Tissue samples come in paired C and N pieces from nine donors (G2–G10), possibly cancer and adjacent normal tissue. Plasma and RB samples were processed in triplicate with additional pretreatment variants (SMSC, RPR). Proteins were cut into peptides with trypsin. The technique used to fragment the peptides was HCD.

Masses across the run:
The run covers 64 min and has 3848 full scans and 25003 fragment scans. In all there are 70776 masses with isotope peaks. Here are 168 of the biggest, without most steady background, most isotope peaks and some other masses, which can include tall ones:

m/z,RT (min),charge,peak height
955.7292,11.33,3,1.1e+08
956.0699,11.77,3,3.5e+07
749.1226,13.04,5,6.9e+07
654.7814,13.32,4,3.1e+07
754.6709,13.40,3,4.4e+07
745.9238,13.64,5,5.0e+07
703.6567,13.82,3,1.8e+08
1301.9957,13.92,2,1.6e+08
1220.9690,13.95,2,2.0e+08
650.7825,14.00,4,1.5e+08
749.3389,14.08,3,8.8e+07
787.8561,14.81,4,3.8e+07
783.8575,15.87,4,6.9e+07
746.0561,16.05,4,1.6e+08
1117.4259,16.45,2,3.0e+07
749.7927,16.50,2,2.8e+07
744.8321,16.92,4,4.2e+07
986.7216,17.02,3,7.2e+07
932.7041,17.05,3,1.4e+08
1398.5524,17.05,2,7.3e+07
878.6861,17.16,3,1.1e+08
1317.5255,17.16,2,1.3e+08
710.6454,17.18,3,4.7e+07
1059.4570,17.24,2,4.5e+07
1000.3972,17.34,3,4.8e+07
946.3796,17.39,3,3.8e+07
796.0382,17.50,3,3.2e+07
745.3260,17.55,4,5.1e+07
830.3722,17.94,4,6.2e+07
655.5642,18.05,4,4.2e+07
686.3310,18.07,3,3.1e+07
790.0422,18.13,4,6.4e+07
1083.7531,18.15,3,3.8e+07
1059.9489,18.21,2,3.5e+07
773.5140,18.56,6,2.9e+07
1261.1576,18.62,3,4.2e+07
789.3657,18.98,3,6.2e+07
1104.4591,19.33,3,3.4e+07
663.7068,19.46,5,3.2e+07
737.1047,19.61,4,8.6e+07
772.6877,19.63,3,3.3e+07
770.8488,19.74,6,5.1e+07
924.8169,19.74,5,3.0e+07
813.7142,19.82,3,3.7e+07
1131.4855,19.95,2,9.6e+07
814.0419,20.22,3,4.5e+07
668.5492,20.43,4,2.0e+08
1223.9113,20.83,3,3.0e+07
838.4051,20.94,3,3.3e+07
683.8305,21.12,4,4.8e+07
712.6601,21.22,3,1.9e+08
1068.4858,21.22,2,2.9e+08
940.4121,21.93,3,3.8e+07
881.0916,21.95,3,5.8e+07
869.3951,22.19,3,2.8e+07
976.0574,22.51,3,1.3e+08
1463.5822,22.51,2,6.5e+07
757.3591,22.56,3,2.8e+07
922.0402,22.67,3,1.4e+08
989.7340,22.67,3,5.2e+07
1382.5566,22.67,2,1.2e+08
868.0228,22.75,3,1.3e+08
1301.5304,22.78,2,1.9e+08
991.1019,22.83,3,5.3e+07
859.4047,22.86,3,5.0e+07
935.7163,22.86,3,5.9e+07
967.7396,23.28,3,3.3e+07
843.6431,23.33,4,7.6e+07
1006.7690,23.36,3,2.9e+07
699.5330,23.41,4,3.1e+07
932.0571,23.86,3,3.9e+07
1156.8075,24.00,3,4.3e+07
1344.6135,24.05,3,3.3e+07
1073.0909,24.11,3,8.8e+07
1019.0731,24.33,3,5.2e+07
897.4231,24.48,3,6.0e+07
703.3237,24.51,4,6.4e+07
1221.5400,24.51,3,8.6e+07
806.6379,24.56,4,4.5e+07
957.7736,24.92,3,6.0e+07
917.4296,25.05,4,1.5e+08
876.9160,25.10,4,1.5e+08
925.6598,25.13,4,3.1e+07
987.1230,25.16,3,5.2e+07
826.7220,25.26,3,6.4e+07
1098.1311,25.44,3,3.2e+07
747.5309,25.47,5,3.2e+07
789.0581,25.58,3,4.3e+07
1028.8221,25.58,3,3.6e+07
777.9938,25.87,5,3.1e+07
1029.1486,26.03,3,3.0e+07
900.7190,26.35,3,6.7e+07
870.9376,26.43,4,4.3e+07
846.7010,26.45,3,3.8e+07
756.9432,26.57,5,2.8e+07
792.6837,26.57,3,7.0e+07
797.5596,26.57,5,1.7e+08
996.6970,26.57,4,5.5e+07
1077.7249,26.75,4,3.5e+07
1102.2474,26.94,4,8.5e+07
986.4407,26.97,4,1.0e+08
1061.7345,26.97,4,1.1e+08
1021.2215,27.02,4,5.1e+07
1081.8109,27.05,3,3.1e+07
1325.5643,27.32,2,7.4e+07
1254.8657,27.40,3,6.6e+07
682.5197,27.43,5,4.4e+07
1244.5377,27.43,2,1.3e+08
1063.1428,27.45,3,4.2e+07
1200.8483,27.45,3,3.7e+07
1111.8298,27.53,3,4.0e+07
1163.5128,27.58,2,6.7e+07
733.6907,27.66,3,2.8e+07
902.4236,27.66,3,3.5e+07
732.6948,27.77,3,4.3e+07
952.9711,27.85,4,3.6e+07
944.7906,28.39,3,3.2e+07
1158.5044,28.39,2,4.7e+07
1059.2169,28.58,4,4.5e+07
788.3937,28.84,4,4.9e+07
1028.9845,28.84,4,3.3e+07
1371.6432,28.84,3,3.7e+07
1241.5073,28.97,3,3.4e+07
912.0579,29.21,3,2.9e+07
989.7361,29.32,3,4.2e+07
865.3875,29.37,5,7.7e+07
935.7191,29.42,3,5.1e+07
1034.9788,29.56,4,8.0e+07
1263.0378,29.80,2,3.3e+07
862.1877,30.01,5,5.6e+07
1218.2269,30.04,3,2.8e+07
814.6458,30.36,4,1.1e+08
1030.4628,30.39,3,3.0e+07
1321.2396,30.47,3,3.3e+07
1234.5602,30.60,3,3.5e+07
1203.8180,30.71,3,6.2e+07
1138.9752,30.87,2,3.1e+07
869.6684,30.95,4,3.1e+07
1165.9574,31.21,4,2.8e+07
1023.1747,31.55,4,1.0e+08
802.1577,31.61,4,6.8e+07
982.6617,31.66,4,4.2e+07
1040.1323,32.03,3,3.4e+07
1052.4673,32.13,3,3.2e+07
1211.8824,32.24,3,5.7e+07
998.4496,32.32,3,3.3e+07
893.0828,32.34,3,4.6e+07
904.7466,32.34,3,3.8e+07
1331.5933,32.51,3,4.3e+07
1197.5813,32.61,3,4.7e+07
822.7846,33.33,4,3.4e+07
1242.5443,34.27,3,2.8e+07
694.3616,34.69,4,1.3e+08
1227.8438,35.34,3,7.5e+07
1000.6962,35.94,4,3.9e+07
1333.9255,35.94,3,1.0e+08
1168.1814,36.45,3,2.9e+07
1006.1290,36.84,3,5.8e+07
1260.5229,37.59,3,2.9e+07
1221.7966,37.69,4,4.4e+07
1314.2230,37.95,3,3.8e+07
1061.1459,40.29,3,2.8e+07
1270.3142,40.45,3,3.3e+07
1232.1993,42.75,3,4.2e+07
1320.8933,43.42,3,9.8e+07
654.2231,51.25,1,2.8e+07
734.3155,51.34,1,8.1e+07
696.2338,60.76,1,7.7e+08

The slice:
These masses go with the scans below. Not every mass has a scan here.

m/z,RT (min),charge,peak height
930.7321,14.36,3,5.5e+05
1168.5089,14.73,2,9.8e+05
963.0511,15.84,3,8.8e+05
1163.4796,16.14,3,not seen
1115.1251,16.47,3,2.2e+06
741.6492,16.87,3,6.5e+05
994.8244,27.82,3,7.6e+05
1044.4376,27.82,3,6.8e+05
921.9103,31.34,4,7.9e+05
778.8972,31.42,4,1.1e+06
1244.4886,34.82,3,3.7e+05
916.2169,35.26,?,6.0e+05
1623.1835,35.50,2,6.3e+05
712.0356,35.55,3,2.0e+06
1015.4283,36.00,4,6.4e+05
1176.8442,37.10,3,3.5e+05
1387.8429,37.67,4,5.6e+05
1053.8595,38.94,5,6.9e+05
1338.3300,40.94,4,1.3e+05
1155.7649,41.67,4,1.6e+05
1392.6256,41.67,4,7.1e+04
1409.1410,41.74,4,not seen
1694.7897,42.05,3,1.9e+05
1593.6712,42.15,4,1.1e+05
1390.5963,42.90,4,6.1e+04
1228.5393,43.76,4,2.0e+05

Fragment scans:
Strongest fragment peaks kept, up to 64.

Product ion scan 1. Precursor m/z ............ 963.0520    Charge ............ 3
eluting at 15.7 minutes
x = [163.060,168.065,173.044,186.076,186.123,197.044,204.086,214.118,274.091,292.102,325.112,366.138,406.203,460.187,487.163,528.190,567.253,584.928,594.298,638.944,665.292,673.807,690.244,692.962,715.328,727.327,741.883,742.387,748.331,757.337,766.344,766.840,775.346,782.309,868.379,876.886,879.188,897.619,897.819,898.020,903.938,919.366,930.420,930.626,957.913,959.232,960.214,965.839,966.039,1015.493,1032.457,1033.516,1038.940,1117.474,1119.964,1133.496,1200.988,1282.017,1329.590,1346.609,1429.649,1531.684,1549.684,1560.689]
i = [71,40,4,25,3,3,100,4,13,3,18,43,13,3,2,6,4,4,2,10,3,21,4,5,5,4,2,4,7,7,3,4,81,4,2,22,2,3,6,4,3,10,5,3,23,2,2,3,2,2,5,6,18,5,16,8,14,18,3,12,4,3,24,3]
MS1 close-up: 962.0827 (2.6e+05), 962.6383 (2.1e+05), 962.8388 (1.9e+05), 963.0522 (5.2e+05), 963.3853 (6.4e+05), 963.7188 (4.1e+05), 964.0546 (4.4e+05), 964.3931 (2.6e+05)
What it could be:
* NVTLHC[Carbamidomethyl]TDGSSR carrying about 1541 Da of N-glycan of unsettled composition | 0.90
Fragment assignments: 168.065: HexNAc-2H2O oxonium; 186.076: HexNAc-H2O oxonium; 186.123: a2; 204.086: HexNAc oxonium; 214.118: b2; 366.138: HexHexNAc oxonium; 406.203: y4; 460.187: y8++; 528.190: Hex2HexNAc oxonium; 567.253: y10++; 584.928: Y2+++; 638.944: Y3+++; 673.807: Y0++; 692.962: Y4+++; 775.346: Y1++; 782.309: y7; 876.886: Y2++; 919.366: y8; 957.913: Y3++; 1032.457: y9; 1038.940: Y4++; 1119.964: Y5++; 1133.496: y10; 1346.609: Y0; 1549.684: Y1

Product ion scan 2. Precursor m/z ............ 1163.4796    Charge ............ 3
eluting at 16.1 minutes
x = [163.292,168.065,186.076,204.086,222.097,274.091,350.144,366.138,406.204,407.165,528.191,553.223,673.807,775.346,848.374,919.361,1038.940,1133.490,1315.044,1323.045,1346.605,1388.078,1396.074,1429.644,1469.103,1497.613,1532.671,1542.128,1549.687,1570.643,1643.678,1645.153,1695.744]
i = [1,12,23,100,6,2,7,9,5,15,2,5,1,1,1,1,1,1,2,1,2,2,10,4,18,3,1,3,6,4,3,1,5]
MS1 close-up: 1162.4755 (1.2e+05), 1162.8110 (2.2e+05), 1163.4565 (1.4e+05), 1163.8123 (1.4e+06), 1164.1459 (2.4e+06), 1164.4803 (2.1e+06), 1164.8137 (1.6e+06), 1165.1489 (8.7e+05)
What it could be:
* NVTLHC[Carbamidomethyl]TDGSSR with an N-glycan of about 2142 Da, composition not settled | 0.90
Fragment assignments: 168.065: HexNAc-2H2O oxonium; 186.076: HexNAc-H2O oxonium; 204.086: HexNAc oxonium; 274.091: NeuAc-H2O oxonium; 366.138: HexHexNAc oxonium; 406.204: y4; 528.191: Hex2HexNAc oxonium; 673.807: Y0++; 775.346: Y1++; 848.374: Y1+Fuc++; 919.361: y8; 1038.940: Y4++; 1133.490: y10; 1346.605: Y0; 1549.687: Y1; 1695.744: Y1+Fuc

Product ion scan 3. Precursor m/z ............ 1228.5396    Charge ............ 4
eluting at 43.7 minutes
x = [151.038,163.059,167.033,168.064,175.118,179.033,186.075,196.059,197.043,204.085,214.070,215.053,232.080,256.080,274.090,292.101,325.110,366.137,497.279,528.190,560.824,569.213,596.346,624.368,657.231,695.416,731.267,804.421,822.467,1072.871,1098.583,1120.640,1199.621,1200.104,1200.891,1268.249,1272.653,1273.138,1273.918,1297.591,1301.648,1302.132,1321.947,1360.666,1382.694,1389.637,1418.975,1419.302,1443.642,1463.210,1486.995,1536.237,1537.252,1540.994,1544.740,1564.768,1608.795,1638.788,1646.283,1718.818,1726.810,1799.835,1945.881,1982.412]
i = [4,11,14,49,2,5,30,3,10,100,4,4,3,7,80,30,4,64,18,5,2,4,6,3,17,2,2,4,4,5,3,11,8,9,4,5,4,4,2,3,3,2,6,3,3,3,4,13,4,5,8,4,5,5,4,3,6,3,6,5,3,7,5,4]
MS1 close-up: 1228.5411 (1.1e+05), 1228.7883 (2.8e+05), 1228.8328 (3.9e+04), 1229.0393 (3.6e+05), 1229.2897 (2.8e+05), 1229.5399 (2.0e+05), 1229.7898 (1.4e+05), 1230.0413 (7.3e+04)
What it could be: no peptide assigned

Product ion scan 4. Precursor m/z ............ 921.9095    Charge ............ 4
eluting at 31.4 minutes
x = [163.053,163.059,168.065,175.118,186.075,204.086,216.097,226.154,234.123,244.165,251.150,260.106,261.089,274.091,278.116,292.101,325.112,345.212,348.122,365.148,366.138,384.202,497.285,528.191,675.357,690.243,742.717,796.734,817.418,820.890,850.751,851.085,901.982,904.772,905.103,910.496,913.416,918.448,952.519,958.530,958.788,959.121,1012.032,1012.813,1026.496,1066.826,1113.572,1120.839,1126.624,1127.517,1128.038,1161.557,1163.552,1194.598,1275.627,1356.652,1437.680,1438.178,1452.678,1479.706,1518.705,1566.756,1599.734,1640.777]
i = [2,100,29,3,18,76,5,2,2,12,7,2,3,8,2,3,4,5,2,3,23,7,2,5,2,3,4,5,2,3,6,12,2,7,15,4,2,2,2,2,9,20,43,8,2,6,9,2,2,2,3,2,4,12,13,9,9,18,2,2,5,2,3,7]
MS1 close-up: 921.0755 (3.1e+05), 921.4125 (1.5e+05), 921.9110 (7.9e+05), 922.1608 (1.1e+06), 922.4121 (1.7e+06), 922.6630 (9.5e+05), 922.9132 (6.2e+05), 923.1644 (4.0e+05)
What it could be:
* VFHIHNESWVLLTPK plus an N-glycan near 1865 Da; its composition is open | 0.90
Fragment assignments: 168.065: HexNAc-2H2O oxonium; 186.075: HexNAc-H2O oxonium; 204.086: HexNAc oxonium; 226.154: y2-H2O; 244.165: y2; 251.150: internal HI; 345.212: y3; 366.138: HexHexNAc oxonium; 384.202: b3; 497.285: b4; 528.191: Hex2HexNAc oxonium; 742.717: Y2+++; 796.734: Y3+++; 850.751: Y4+++; 851.085: Y4+++ 13C; 904.772: Y5+++; 905.103: Y5+++ 13C; 910.496: Y0++; 1012.032: Y1++; 1113.572: Y2++; 1194.598: Y3++; 1275.627: Y4++; 1356.652: Y5++

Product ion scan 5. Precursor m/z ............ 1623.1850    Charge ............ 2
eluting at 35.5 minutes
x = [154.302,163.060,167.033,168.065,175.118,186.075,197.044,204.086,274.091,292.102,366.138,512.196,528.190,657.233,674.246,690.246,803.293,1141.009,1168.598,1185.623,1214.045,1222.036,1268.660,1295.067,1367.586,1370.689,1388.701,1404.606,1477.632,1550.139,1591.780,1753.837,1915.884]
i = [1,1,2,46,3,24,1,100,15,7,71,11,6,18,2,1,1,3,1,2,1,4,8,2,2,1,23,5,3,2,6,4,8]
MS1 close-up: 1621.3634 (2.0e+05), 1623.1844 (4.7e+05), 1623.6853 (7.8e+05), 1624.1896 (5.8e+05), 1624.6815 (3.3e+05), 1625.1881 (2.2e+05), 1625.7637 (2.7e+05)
What it could be: unidentified

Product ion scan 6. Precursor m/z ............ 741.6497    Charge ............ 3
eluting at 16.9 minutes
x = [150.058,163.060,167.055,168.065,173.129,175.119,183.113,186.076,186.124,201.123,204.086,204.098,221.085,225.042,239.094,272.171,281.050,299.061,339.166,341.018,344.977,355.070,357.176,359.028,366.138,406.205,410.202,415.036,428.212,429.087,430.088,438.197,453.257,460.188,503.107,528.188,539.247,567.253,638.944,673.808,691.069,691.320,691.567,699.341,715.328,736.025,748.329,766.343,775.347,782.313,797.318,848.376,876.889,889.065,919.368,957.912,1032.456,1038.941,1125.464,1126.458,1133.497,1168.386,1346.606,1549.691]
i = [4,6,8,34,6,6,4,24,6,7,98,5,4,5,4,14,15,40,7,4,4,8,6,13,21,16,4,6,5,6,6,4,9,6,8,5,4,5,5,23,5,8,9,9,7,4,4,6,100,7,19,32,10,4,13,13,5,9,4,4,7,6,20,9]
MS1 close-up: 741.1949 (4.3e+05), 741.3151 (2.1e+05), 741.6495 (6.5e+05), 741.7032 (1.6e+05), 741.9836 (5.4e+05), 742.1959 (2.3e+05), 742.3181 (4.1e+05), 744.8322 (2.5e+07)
What it could be:
* N[Glycan:HexNAc2Hex2Fuc1]VTLHC[Carbamidomethyl]TDGSSR | 0.90
Fragment assignments: 168.065: HexNAc-2H2O oxonium; 173.129: internal VT-CO; 175.119: y1; 183.113: internal VT-H2O; 186.076: HexNAc-H2O oxonium; 186.124: a2; 201.123: internal VT; 204.086: HexNAc oxonium; 366.138: HexHexNAc oxonium; 406.205: y4; 460.188: y8++; 528.188: Hex2HexNAc oxonium; 567.253: y10++; 638.944: Y3+++; 673.808: Y0++; 775.347: Y1++; 782.313: y7; 848.376: Y1+Fuc++; 876.889: Y2++; 919.368: y8; 957.912: Y3++; 1032.456: y9; 1038.941: Y4++; 1133.497: y10; 1346.606: Y0; 1549.691: Y1

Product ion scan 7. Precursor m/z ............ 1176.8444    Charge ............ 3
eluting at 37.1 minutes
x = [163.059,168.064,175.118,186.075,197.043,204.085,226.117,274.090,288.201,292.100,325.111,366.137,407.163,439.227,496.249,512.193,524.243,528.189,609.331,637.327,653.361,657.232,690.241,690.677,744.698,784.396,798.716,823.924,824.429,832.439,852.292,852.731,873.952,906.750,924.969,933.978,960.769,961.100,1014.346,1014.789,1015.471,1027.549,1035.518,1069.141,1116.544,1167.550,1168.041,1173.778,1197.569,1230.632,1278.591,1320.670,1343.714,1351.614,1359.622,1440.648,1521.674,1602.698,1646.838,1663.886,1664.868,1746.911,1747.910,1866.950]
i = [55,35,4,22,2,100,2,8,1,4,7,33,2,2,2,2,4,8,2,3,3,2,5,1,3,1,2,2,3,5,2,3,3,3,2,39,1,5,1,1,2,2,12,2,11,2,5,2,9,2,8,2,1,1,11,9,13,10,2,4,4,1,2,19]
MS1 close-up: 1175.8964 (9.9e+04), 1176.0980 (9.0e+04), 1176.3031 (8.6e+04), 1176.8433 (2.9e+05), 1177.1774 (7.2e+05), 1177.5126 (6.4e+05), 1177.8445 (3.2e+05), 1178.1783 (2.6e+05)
What it could be:
* SGIEHLFNLTLTYR carrying about 1865 Da of N-glycan of unsettled composition | 0.90
Fragment assignments: 168.064: HexNAc-2H2O oxonium; 175.118: y1; 186.075: HexNAc-H2O oxonium; 204.085: HexNAc oxonium; 366.137: HexHexNAc oxonium; 439.227: y3; 496.249: a5; 524.243: b5; 528.189: Hex2HexNAc oxonium; 609.331: a6; 637.327: b6; 653.361: y5; 690.677: Y2+++; 744.698: Y3+++; 784.396: b7; 798.716: Y4+++; 832.439: Y0++; 852.731: Y5+++; 933.978: Y1++; 1027.549: y8; 1035.518: Y2++; 1116.544: Y3++; 1197.569: Y4++; 1278.591: Y5++; 1866.950: Y1

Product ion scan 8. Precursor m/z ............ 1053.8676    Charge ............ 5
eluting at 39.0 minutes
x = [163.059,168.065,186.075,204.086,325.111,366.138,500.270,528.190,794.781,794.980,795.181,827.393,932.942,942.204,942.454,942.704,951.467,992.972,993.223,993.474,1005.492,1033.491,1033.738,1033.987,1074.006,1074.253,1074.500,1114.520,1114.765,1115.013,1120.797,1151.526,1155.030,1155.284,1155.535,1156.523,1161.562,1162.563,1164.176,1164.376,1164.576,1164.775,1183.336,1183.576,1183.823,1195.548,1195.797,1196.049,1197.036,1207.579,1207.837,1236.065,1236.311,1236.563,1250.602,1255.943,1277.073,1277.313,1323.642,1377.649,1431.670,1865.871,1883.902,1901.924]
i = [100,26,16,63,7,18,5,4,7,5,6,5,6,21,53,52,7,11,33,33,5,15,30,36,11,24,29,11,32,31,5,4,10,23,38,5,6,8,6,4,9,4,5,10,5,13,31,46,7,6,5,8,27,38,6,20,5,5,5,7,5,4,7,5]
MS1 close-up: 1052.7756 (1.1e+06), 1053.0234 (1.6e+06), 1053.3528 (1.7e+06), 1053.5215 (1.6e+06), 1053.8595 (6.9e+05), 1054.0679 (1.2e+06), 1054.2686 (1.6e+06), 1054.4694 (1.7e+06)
What it could be: no peptide assigned

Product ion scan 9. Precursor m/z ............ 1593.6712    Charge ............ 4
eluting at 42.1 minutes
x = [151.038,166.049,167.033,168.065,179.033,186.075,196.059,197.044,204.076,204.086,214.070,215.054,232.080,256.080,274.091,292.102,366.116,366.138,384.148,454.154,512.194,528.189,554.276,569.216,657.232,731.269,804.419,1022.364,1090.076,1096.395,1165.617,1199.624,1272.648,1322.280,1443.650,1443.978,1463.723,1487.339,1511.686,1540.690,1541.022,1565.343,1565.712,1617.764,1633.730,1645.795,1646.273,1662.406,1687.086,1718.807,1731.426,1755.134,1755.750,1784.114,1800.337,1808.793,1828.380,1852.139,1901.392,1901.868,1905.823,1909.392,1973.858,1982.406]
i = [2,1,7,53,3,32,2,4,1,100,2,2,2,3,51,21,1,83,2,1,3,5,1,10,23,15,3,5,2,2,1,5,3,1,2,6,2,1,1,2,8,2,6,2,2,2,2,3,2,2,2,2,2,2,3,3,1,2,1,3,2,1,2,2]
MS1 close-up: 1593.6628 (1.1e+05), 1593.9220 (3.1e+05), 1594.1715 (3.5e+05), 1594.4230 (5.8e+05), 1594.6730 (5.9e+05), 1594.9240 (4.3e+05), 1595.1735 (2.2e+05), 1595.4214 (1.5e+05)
What it could be: unassigned

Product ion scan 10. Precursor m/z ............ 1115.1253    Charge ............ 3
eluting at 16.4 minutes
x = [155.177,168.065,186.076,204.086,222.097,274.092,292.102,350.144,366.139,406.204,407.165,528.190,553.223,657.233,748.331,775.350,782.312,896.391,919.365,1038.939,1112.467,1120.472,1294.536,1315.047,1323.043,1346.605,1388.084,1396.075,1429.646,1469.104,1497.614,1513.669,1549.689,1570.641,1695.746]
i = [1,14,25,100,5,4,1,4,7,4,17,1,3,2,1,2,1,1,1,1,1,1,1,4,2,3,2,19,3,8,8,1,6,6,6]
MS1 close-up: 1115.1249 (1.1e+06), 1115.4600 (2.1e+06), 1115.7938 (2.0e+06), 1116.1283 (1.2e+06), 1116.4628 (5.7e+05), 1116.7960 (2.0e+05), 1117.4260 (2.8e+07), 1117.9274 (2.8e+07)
What it could be:
* NVTLHC[Carbamidomethyl]TDGSSR carrying about 1997 Da of N-glycan of unsettled composition | 0.90
Fragment assignments: 168.065: HexNAc-2H2O oxonium; 186.076: HexNAc-H2O oxonium; 204.086: HexNAc oxonium; 366.139: HexHexNAc oxonium; 406.204: y4; 528.190: Hex2HexNAc oxonium; 775.350: Y1++; 782.312: y7; 919.365: y8; 1038.939: Y4++; 1346.605: Y0; 1549.689: Y1; 1695.746: Y1+Fuc

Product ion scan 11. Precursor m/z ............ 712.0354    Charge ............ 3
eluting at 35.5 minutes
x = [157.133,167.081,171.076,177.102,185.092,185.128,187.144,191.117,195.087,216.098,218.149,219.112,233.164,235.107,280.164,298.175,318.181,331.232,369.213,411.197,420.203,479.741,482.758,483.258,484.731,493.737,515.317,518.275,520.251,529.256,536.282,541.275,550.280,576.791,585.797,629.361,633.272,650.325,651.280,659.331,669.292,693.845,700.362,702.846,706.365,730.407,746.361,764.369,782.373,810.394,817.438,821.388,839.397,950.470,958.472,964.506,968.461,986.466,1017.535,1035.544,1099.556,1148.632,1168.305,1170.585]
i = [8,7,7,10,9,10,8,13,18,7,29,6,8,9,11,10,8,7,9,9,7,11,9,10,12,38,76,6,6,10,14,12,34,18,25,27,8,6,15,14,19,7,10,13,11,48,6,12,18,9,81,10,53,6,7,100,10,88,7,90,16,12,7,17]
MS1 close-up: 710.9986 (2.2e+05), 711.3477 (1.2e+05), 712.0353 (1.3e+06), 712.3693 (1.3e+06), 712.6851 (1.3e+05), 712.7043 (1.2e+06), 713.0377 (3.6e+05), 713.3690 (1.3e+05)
What it could be:
* GHSQGTTIGFIAFSTNPSLAK | 0.99
Fragment assignments: 157.133: internal IA-CO; 167.081: internal PS-H2O; 185.092: internal PS; 185.128: internal IA; 191.117: internal AF-CO; 195.087: b2; 216.098: internal SQ; 218.149: y2; 219.112: internal AF; 235.107: internal FS; 280.164: internal PSL-H2O; 298.175: internal PSL; 318.181: internal IGF; 331.232: y3; 369.213: internal PSLA; 411.197: b9-H2O++; 420.203: b9++; 482.758: y9++; 483.258: y9++ 13C; 484.731: b10-H2O++; 493.737: b10++; 515.317: y5; 518.275: y10++; 541.275: b11-H2O++; 550.280: b11++; 576.791: b12-H2O++; 585.797: b12++; 629.361: y6; 650.325: b13-H2O++; 651.280: b7-H2O; 659.331: b13++; 669.292: b7; 693.845: b14-H2O++; 702.846: b14++; 730.407: y7; 764.369: b8-H2O; 782.373: b8; 810.394: b16++; 817.438: y8; 821.388: b9-H2O; 839.397: b9; 950.470: b19-NH3++; 958.472: a10; 964.506: y9; 968.461: b10-H2O; 986.466: b10; 1017.535: y10-H2O; 1035.544: y10; 1099.556: b11; 1148.632: y11; 1170.585: b12

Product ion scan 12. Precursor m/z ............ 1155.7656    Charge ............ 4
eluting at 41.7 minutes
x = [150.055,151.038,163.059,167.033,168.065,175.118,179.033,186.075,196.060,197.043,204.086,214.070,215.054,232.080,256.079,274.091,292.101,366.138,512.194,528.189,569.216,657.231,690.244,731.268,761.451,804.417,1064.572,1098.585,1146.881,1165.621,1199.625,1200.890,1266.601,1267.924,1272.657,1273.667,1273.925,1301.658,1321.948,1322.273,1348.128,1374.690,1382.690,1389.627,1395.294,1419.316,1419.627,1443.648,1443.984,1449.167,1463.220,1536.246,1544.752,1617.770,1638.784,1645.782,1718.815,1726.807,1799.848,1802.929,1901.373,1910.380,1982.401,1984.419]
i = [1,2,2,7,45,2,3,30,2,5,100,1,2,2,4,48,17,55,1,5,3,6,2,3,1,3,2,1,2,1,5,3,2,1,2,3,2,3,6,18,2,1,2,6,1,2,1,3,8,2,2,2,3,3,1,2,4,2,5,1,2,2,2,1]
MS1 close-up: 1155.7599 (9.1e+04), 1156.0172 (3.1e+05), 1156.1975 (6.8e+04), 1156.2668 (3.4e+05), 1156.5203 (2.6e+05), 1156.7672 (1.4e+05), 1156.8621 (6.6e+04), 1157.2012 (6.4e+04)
What it could be:
* LGSFEGLVN[Glycan:HexNAc5Hex6Fuc1NeuAc1]LTFIHLQHNR | 0.90
Fragment assignments: 168.065: HexNAc-2H2O oxonium; 175.118: y1; 186.075: HexNAc-H2O oxonium; 204.086: HexNAc oxonium; 274.091: NeuAc-H2O oxonium; 292.101: NeuAc oxonium; 366.138: HexHexNAc oxonium; 512.194: HexHexNAcFuc oxonium; 528.189: Hex2HexNAc oxonium; 657.231: HexHexNAcNeuAc oxonium; 804.417: y6; 1064.572: y8; 1165.621: y9; 1199.625: Y1++; 1272.657: Y1+Fuc++; 1463.220: Y4++

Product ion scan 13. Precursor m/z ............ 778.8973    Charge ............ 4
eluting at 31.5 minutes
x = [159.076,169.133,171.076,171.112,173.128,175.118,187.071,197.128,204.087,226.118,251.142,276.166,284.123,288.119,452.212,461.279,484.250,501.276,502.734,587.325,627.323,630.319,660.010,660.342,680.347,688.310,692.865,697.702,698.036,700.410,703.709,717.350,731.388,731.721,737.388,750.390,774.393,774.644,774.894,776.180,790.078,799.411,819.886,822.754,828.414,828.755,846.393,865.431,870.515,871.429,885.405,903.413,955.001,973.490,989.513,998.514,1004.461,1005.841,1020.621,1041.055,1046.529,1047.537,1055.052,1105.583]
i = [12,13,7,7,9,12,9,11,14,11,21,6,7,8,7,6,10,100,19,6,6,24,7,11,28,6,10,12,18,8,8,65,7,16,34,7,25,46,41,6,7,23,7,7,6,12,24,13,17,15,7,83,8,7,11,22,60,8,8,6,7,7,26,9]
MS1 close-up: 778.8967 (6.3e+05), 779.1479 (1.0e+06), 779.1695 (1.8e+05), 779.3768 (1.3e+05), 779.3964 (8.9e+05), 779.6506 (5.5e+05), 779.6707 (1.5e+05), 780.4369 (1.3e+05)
What it could be:
* VPADIRILAAQGC[Carbamidomethyl]KVDNSSLTGESEPQTR | 0.90
Fragment assignments: 159.076: internal TG; 169.133: a2; 175.118: y1; 187.071: internal AD; 197.128: b2; 226.118: internal PQ; 251.142: y4++; 276.166: y2; 284.123: internal PAD; 288.119: internal TGE; 452.212: y8++; 484.250: y4-NH3; 501.276: y4; 502.734: y9++; 630.319: y5; 703.709: b20+++; 717.350: y6; 737.388: b21+++; 774.393: prec-H2O++++; 774.644: prec-NH3++++; 774.894: prec-NH3++++ 13C; 799.411: b23+++; 828.414: b24+++; 828.755: b24+++ 13C; 846.393: y7; 871.429: b25+++; 885.405: y8-H2O; 903.413: y8; 955.001: b18++; 989.513: b19-H2O++; 998.514: b19++; 1004.461: y9; 1020.621: b10; 1055.052: b20++; 1105.583: b21++

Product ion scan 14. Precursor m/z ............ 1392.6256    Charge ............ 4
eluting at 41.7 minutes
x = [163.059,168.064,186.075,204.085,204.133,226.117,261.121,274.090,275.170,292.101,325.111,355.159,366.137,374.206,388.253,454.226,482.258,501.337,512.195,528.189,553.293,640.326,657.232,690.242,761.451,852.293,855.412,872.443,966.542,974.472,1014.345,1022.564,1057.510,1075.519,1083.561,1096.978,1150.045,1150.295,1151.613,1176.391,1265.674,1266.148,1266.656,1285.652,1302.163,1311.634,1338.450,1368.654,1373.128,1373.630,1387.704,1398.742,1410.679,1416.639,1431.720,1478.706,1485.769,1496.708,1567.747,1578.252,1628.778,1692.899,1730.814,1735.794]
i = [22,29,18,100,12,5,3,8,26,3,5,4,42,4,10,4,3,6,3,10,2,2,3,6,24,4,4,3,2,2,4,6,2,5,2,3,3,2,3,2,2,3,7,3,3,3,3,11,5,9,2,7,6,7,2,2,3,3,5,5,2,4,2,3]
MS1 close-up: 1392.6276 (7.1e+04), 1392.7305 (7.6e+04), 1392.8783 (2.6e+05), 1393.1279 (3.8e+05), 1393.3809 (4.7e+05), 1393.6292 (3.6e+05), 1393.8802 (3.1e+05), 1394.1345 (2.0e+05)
What it could be: no reliable match

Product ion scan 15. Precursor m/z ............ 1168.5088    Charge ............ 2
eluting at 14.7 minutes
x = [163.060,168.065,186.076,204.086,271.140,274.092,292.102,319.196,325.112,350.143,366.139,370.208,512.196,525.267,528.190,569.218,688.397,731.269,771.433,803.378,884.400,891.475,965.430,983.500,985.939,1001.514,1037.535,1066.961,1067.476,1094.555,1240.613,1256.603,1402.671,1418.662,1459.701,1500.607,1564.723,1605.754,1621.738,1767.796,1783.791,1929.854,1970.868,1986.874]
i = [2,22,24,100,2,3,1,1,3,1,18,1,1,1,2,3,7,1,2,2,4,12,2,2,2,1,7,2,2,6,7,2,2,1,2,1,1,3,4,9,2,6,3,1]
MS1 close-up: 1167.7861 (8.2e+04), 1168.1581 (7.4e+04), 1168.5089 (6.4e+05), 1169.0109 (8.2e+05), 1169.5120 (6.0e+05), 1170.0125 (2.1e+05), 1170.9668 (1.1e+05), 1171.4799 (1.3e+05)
What it could be:
* VGNVTAK with an N-glycan of about 1648 Da, composition not settled | 0.90
Fragment assignments: 168.065: HexNAc-2H2O oxonium; 186.076: HexNAc-H2O oxonium; 204.086: HexNAc oxonium; 271.140: b3; 319.196: y3; 366.139: HexHexNAc oxonium; 370.208: b4; 512.196: HexHexNAcFuc oxonium; 525.267: b6-NH3; 528.190: Hex2HexNAc oxonium; 688.397: Y0; 891.475: Y1; 1037.535: Y1+Fuc; 1094.555: Y2; 1240.613: Y2+Fuc; 1256.603: Y3; 1418.662: Y4

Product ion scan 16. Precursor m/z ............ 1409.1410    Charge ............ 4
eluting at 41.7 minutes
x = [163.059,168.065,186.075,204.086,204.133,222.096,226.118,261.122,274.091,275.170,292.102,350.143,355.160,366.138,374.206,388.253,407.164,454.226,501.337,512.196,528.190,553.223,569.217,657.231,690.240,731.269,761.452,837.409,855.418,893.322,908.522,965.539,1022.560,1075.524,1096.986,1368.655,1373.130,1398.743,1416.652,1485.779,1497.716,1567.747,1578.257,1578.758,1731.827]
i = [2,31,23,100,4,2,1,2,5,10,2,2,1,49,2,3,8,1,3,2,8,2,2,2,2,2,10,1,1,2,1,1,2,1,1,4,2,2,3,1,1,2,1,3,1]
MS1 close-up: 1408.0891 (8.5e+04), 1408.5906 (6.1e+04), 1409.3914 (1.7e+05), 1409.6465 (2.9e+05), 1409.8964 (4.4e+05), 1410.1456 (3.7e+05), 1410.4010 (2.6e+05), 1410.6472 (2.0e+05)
What it could be: no confident match

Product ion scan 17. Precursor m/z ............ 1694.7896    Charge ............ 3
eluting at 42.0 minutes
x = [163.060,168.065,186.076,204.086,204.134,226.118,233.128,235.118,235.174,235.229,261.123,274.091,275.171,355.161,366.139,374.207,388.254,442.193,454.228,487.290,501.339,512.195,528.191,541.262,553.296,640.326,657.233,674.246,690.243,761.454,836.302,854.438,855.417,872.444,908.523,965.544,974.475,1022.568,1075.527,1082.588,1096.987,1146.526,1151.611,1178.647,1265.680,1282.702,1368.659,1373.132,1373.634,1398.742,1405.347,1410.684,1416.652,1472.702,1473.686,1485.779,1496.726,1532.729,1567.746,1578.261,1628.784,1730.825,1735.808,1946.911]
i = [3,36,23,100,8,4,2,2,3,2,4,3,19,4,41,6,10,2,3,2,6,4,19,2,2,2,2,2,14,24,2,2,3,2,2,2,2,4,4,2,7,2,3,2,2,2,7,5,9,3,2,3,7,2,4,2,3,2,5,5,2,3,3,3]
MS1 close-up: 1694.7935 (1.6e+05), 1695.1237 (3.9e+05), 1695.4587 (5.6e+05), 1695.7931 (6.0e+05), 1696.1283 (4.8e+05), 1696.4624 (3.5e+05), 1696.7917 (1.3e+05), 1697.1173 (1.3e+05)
What it could be: no peptide assigned

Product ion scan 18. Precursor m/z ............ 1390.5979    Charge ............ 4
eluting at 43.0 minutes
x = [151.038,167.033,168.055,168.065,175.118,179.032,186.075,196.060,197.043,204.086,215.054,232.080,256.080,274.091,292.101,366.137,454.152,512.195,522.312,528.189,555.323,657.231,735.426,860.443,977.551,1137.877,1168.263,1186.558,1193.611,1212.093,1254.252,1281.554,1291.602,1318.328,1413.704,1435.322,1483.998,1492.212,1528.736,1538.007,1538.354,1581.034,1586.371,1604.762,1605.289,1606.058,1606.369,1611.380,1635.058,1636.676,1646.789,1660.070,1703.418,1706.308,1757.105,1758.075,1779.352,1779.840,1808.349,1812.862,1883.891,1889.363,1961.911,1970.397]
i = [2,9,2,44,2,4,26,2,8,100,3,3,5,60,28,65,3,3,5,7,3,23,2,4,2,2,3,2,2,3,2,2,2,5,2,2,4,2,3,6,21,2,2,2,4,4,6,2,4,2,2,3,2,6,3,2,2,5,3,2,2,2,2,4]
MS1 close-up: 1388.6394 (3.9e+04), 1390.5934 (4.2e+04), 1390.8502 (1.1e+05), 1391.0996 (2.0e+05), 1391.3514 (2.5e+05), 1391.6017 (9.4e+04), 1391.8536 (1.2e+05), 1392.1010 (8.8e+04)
What it could be:
* IN[Glycan:HexNAc4Hex5Fuc1NeuAc2]GTQIC[Carbamidomethyl]PNDLVAFHDFSSDLENVPHLR | 0.90
Fragment assignments: 168.065: HexNAc-2H2O oxonium; 175.118: y1; 186.075: HexNAc-H2O oxonium; 204.086: HexNAc oxonium; 274.091: NeuAc-H2O oxonium; 292.101: NeuAc oxonium; 366.137: HexHexNAc oxonium; 512.195: HexHexNAcFuc oxonium; 522.312: y4; 528.189: Hex2HexNAc oxonium; 657.231: HexHexNAcNeuAc oxonium; 735.426: y6; 977.551: y8; 1137.877: Y1+++; 1186.558: Y1+Fuc+++; 1254.252: Y2+Fuc+++; 1291.602: y22++; 1413.704: y12; 1528.736: y13; 1604.762: Y0++; 1706.308: Y1++; 1779.352: Y1+Fuc++; 1779.840: Y1+Fuc++ 13C; 1812.862: y15; 1883.891: y16

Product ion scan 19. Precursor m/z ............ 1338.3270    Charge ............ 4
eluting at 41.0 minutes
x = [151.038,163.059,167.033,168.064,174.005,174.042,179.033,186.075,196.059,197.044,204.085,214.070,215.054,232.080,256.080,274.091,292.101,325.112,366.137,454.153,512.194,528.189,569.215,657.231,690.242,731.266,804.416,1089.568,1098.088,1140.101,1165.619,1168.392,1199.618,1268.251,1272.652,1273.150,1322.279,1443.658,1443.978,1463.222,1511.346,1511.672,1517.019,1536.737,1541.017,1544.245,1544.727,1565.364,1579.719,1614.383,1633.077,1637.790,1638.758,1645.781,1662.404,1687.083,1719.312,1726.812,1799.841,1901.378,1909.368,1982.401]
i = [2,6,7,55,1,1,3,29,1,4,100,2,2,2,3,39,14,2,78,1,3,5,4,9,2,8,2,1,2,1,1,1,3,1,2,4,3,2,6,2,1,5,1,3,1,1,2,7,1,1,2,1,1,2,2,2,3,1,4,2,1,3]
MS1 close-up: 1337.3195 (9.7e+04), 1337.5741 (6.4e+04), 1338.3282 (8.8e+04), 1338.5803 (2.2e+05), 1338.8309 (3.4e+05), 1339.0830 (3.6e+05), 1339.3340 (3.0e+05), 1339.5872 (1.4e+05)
What it could be: no peptide assigned

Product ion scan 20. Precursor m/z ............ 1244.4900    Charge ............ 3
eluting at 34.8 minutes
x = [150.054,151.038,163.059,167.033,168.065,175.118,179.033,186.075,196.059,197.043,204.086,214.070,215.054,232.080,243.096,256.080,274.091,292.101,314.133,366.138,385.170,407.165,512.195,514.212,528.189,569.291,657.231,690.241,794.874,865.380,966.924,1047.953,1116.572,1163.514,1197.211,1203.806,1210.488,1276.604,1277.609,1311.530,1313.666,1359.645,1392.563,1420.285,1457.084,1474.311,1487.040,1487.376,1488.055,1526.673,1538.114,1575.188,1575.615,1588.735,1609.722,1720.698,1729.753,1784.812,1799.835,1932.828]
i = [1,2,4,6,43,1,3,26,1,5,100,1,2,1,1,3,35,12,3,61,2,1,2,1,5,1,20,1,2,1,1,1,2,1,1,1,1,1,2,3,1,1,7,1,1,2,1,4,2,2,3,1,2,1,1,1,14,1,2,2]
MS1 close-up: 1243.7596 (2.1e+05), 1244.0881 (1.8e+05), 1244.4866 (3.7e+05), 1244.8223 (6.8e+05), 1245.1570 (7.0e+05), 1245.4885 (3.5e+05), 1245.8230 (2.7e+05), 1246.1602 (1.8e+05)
What it could be: not identified

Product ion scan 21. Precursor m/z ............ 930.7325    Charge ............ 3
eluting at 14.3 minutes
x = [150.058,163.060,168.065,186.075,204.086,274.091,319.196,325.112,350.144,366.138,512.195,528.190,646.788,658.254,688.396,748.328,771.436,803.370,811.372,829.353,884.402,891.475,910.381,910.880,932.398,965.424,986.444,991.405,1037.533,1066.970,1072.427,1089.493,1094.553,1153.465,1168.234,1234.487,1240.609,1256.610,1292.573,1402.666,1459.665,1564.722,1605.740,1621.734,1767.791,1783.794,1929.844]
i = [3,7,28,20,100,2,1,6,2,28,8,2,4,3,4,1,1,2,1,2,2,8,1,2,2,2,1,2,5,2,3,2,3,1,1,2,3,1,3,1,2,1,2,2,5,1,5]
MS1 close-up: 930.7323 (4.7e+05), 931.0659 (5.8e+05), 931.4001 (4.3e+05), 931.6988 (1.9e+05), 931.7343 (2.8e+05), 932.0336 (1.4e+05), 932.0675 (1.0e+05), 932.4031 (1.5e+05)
What it could be: none found

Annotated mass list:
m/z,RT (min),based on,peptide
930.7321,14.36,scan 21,unknown
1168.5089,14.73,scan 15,VGNVTAK plus an N-glycan near 1648 Da; its composition is open
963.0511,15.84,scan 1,"NVTLHC[Carbamidomethyl]TDGSSR, glycosylated (about 1541 Da of glycan, composition uncertain)"
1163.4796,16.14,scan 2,"NVTLHC[Carbamidomethyl]TDGSSR, glycosylated (about 2142 Da of glycan, composition uncertain)"
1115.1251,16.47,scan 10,NVTLHC[Carbamidomethyl]TDGSSR carrying about 1997 Da of N-glycan of unsettled composition
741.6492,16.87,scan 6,N[Glycan:HexNAc2Hex2Fuc1]VTLHC[Carbamidomethyl]TDGSSR
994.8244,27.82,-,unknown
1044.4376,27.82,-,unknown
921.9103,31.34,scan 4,"VFHIHNESWVLLTPK, glycosylated (about 1865 Da of glycan, composition uncertain)"
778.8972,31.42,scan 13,VPADIRILAAQGC[Carbamidomethyl]KVDNSSLTGESEPQTR
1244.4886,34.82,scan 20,unknown
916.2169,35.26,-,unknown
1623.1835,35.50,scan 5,unknown
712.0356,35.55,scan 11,GHSQGTTIGFIAFSTNPSLAK
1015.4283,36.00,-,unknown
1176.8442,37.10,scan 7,"SGIEHLFNLTLTYR with an N-glycan of about 1865 Da, composition not settled"
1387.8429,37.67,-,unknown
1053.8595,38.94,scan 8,unknown
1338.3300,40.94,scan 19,unknown
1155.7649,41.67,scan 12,LGSFEGLVN[Glycan:HexNAc5Hex6Fuc1NeuAc1]LTFIHLQHNR
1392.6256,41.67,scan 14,unknown
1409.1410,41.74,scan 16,unknown
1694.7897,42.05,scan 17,unknown
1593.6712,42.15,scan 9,unknown
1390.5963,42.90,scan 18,IN[Glycan:HexNAc4Hex5Fuc1NeuAc2]GTQIC[Carbamidomethyl]PNDLVAFHDFSSDLENVPHLR
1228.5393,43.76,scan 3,unknown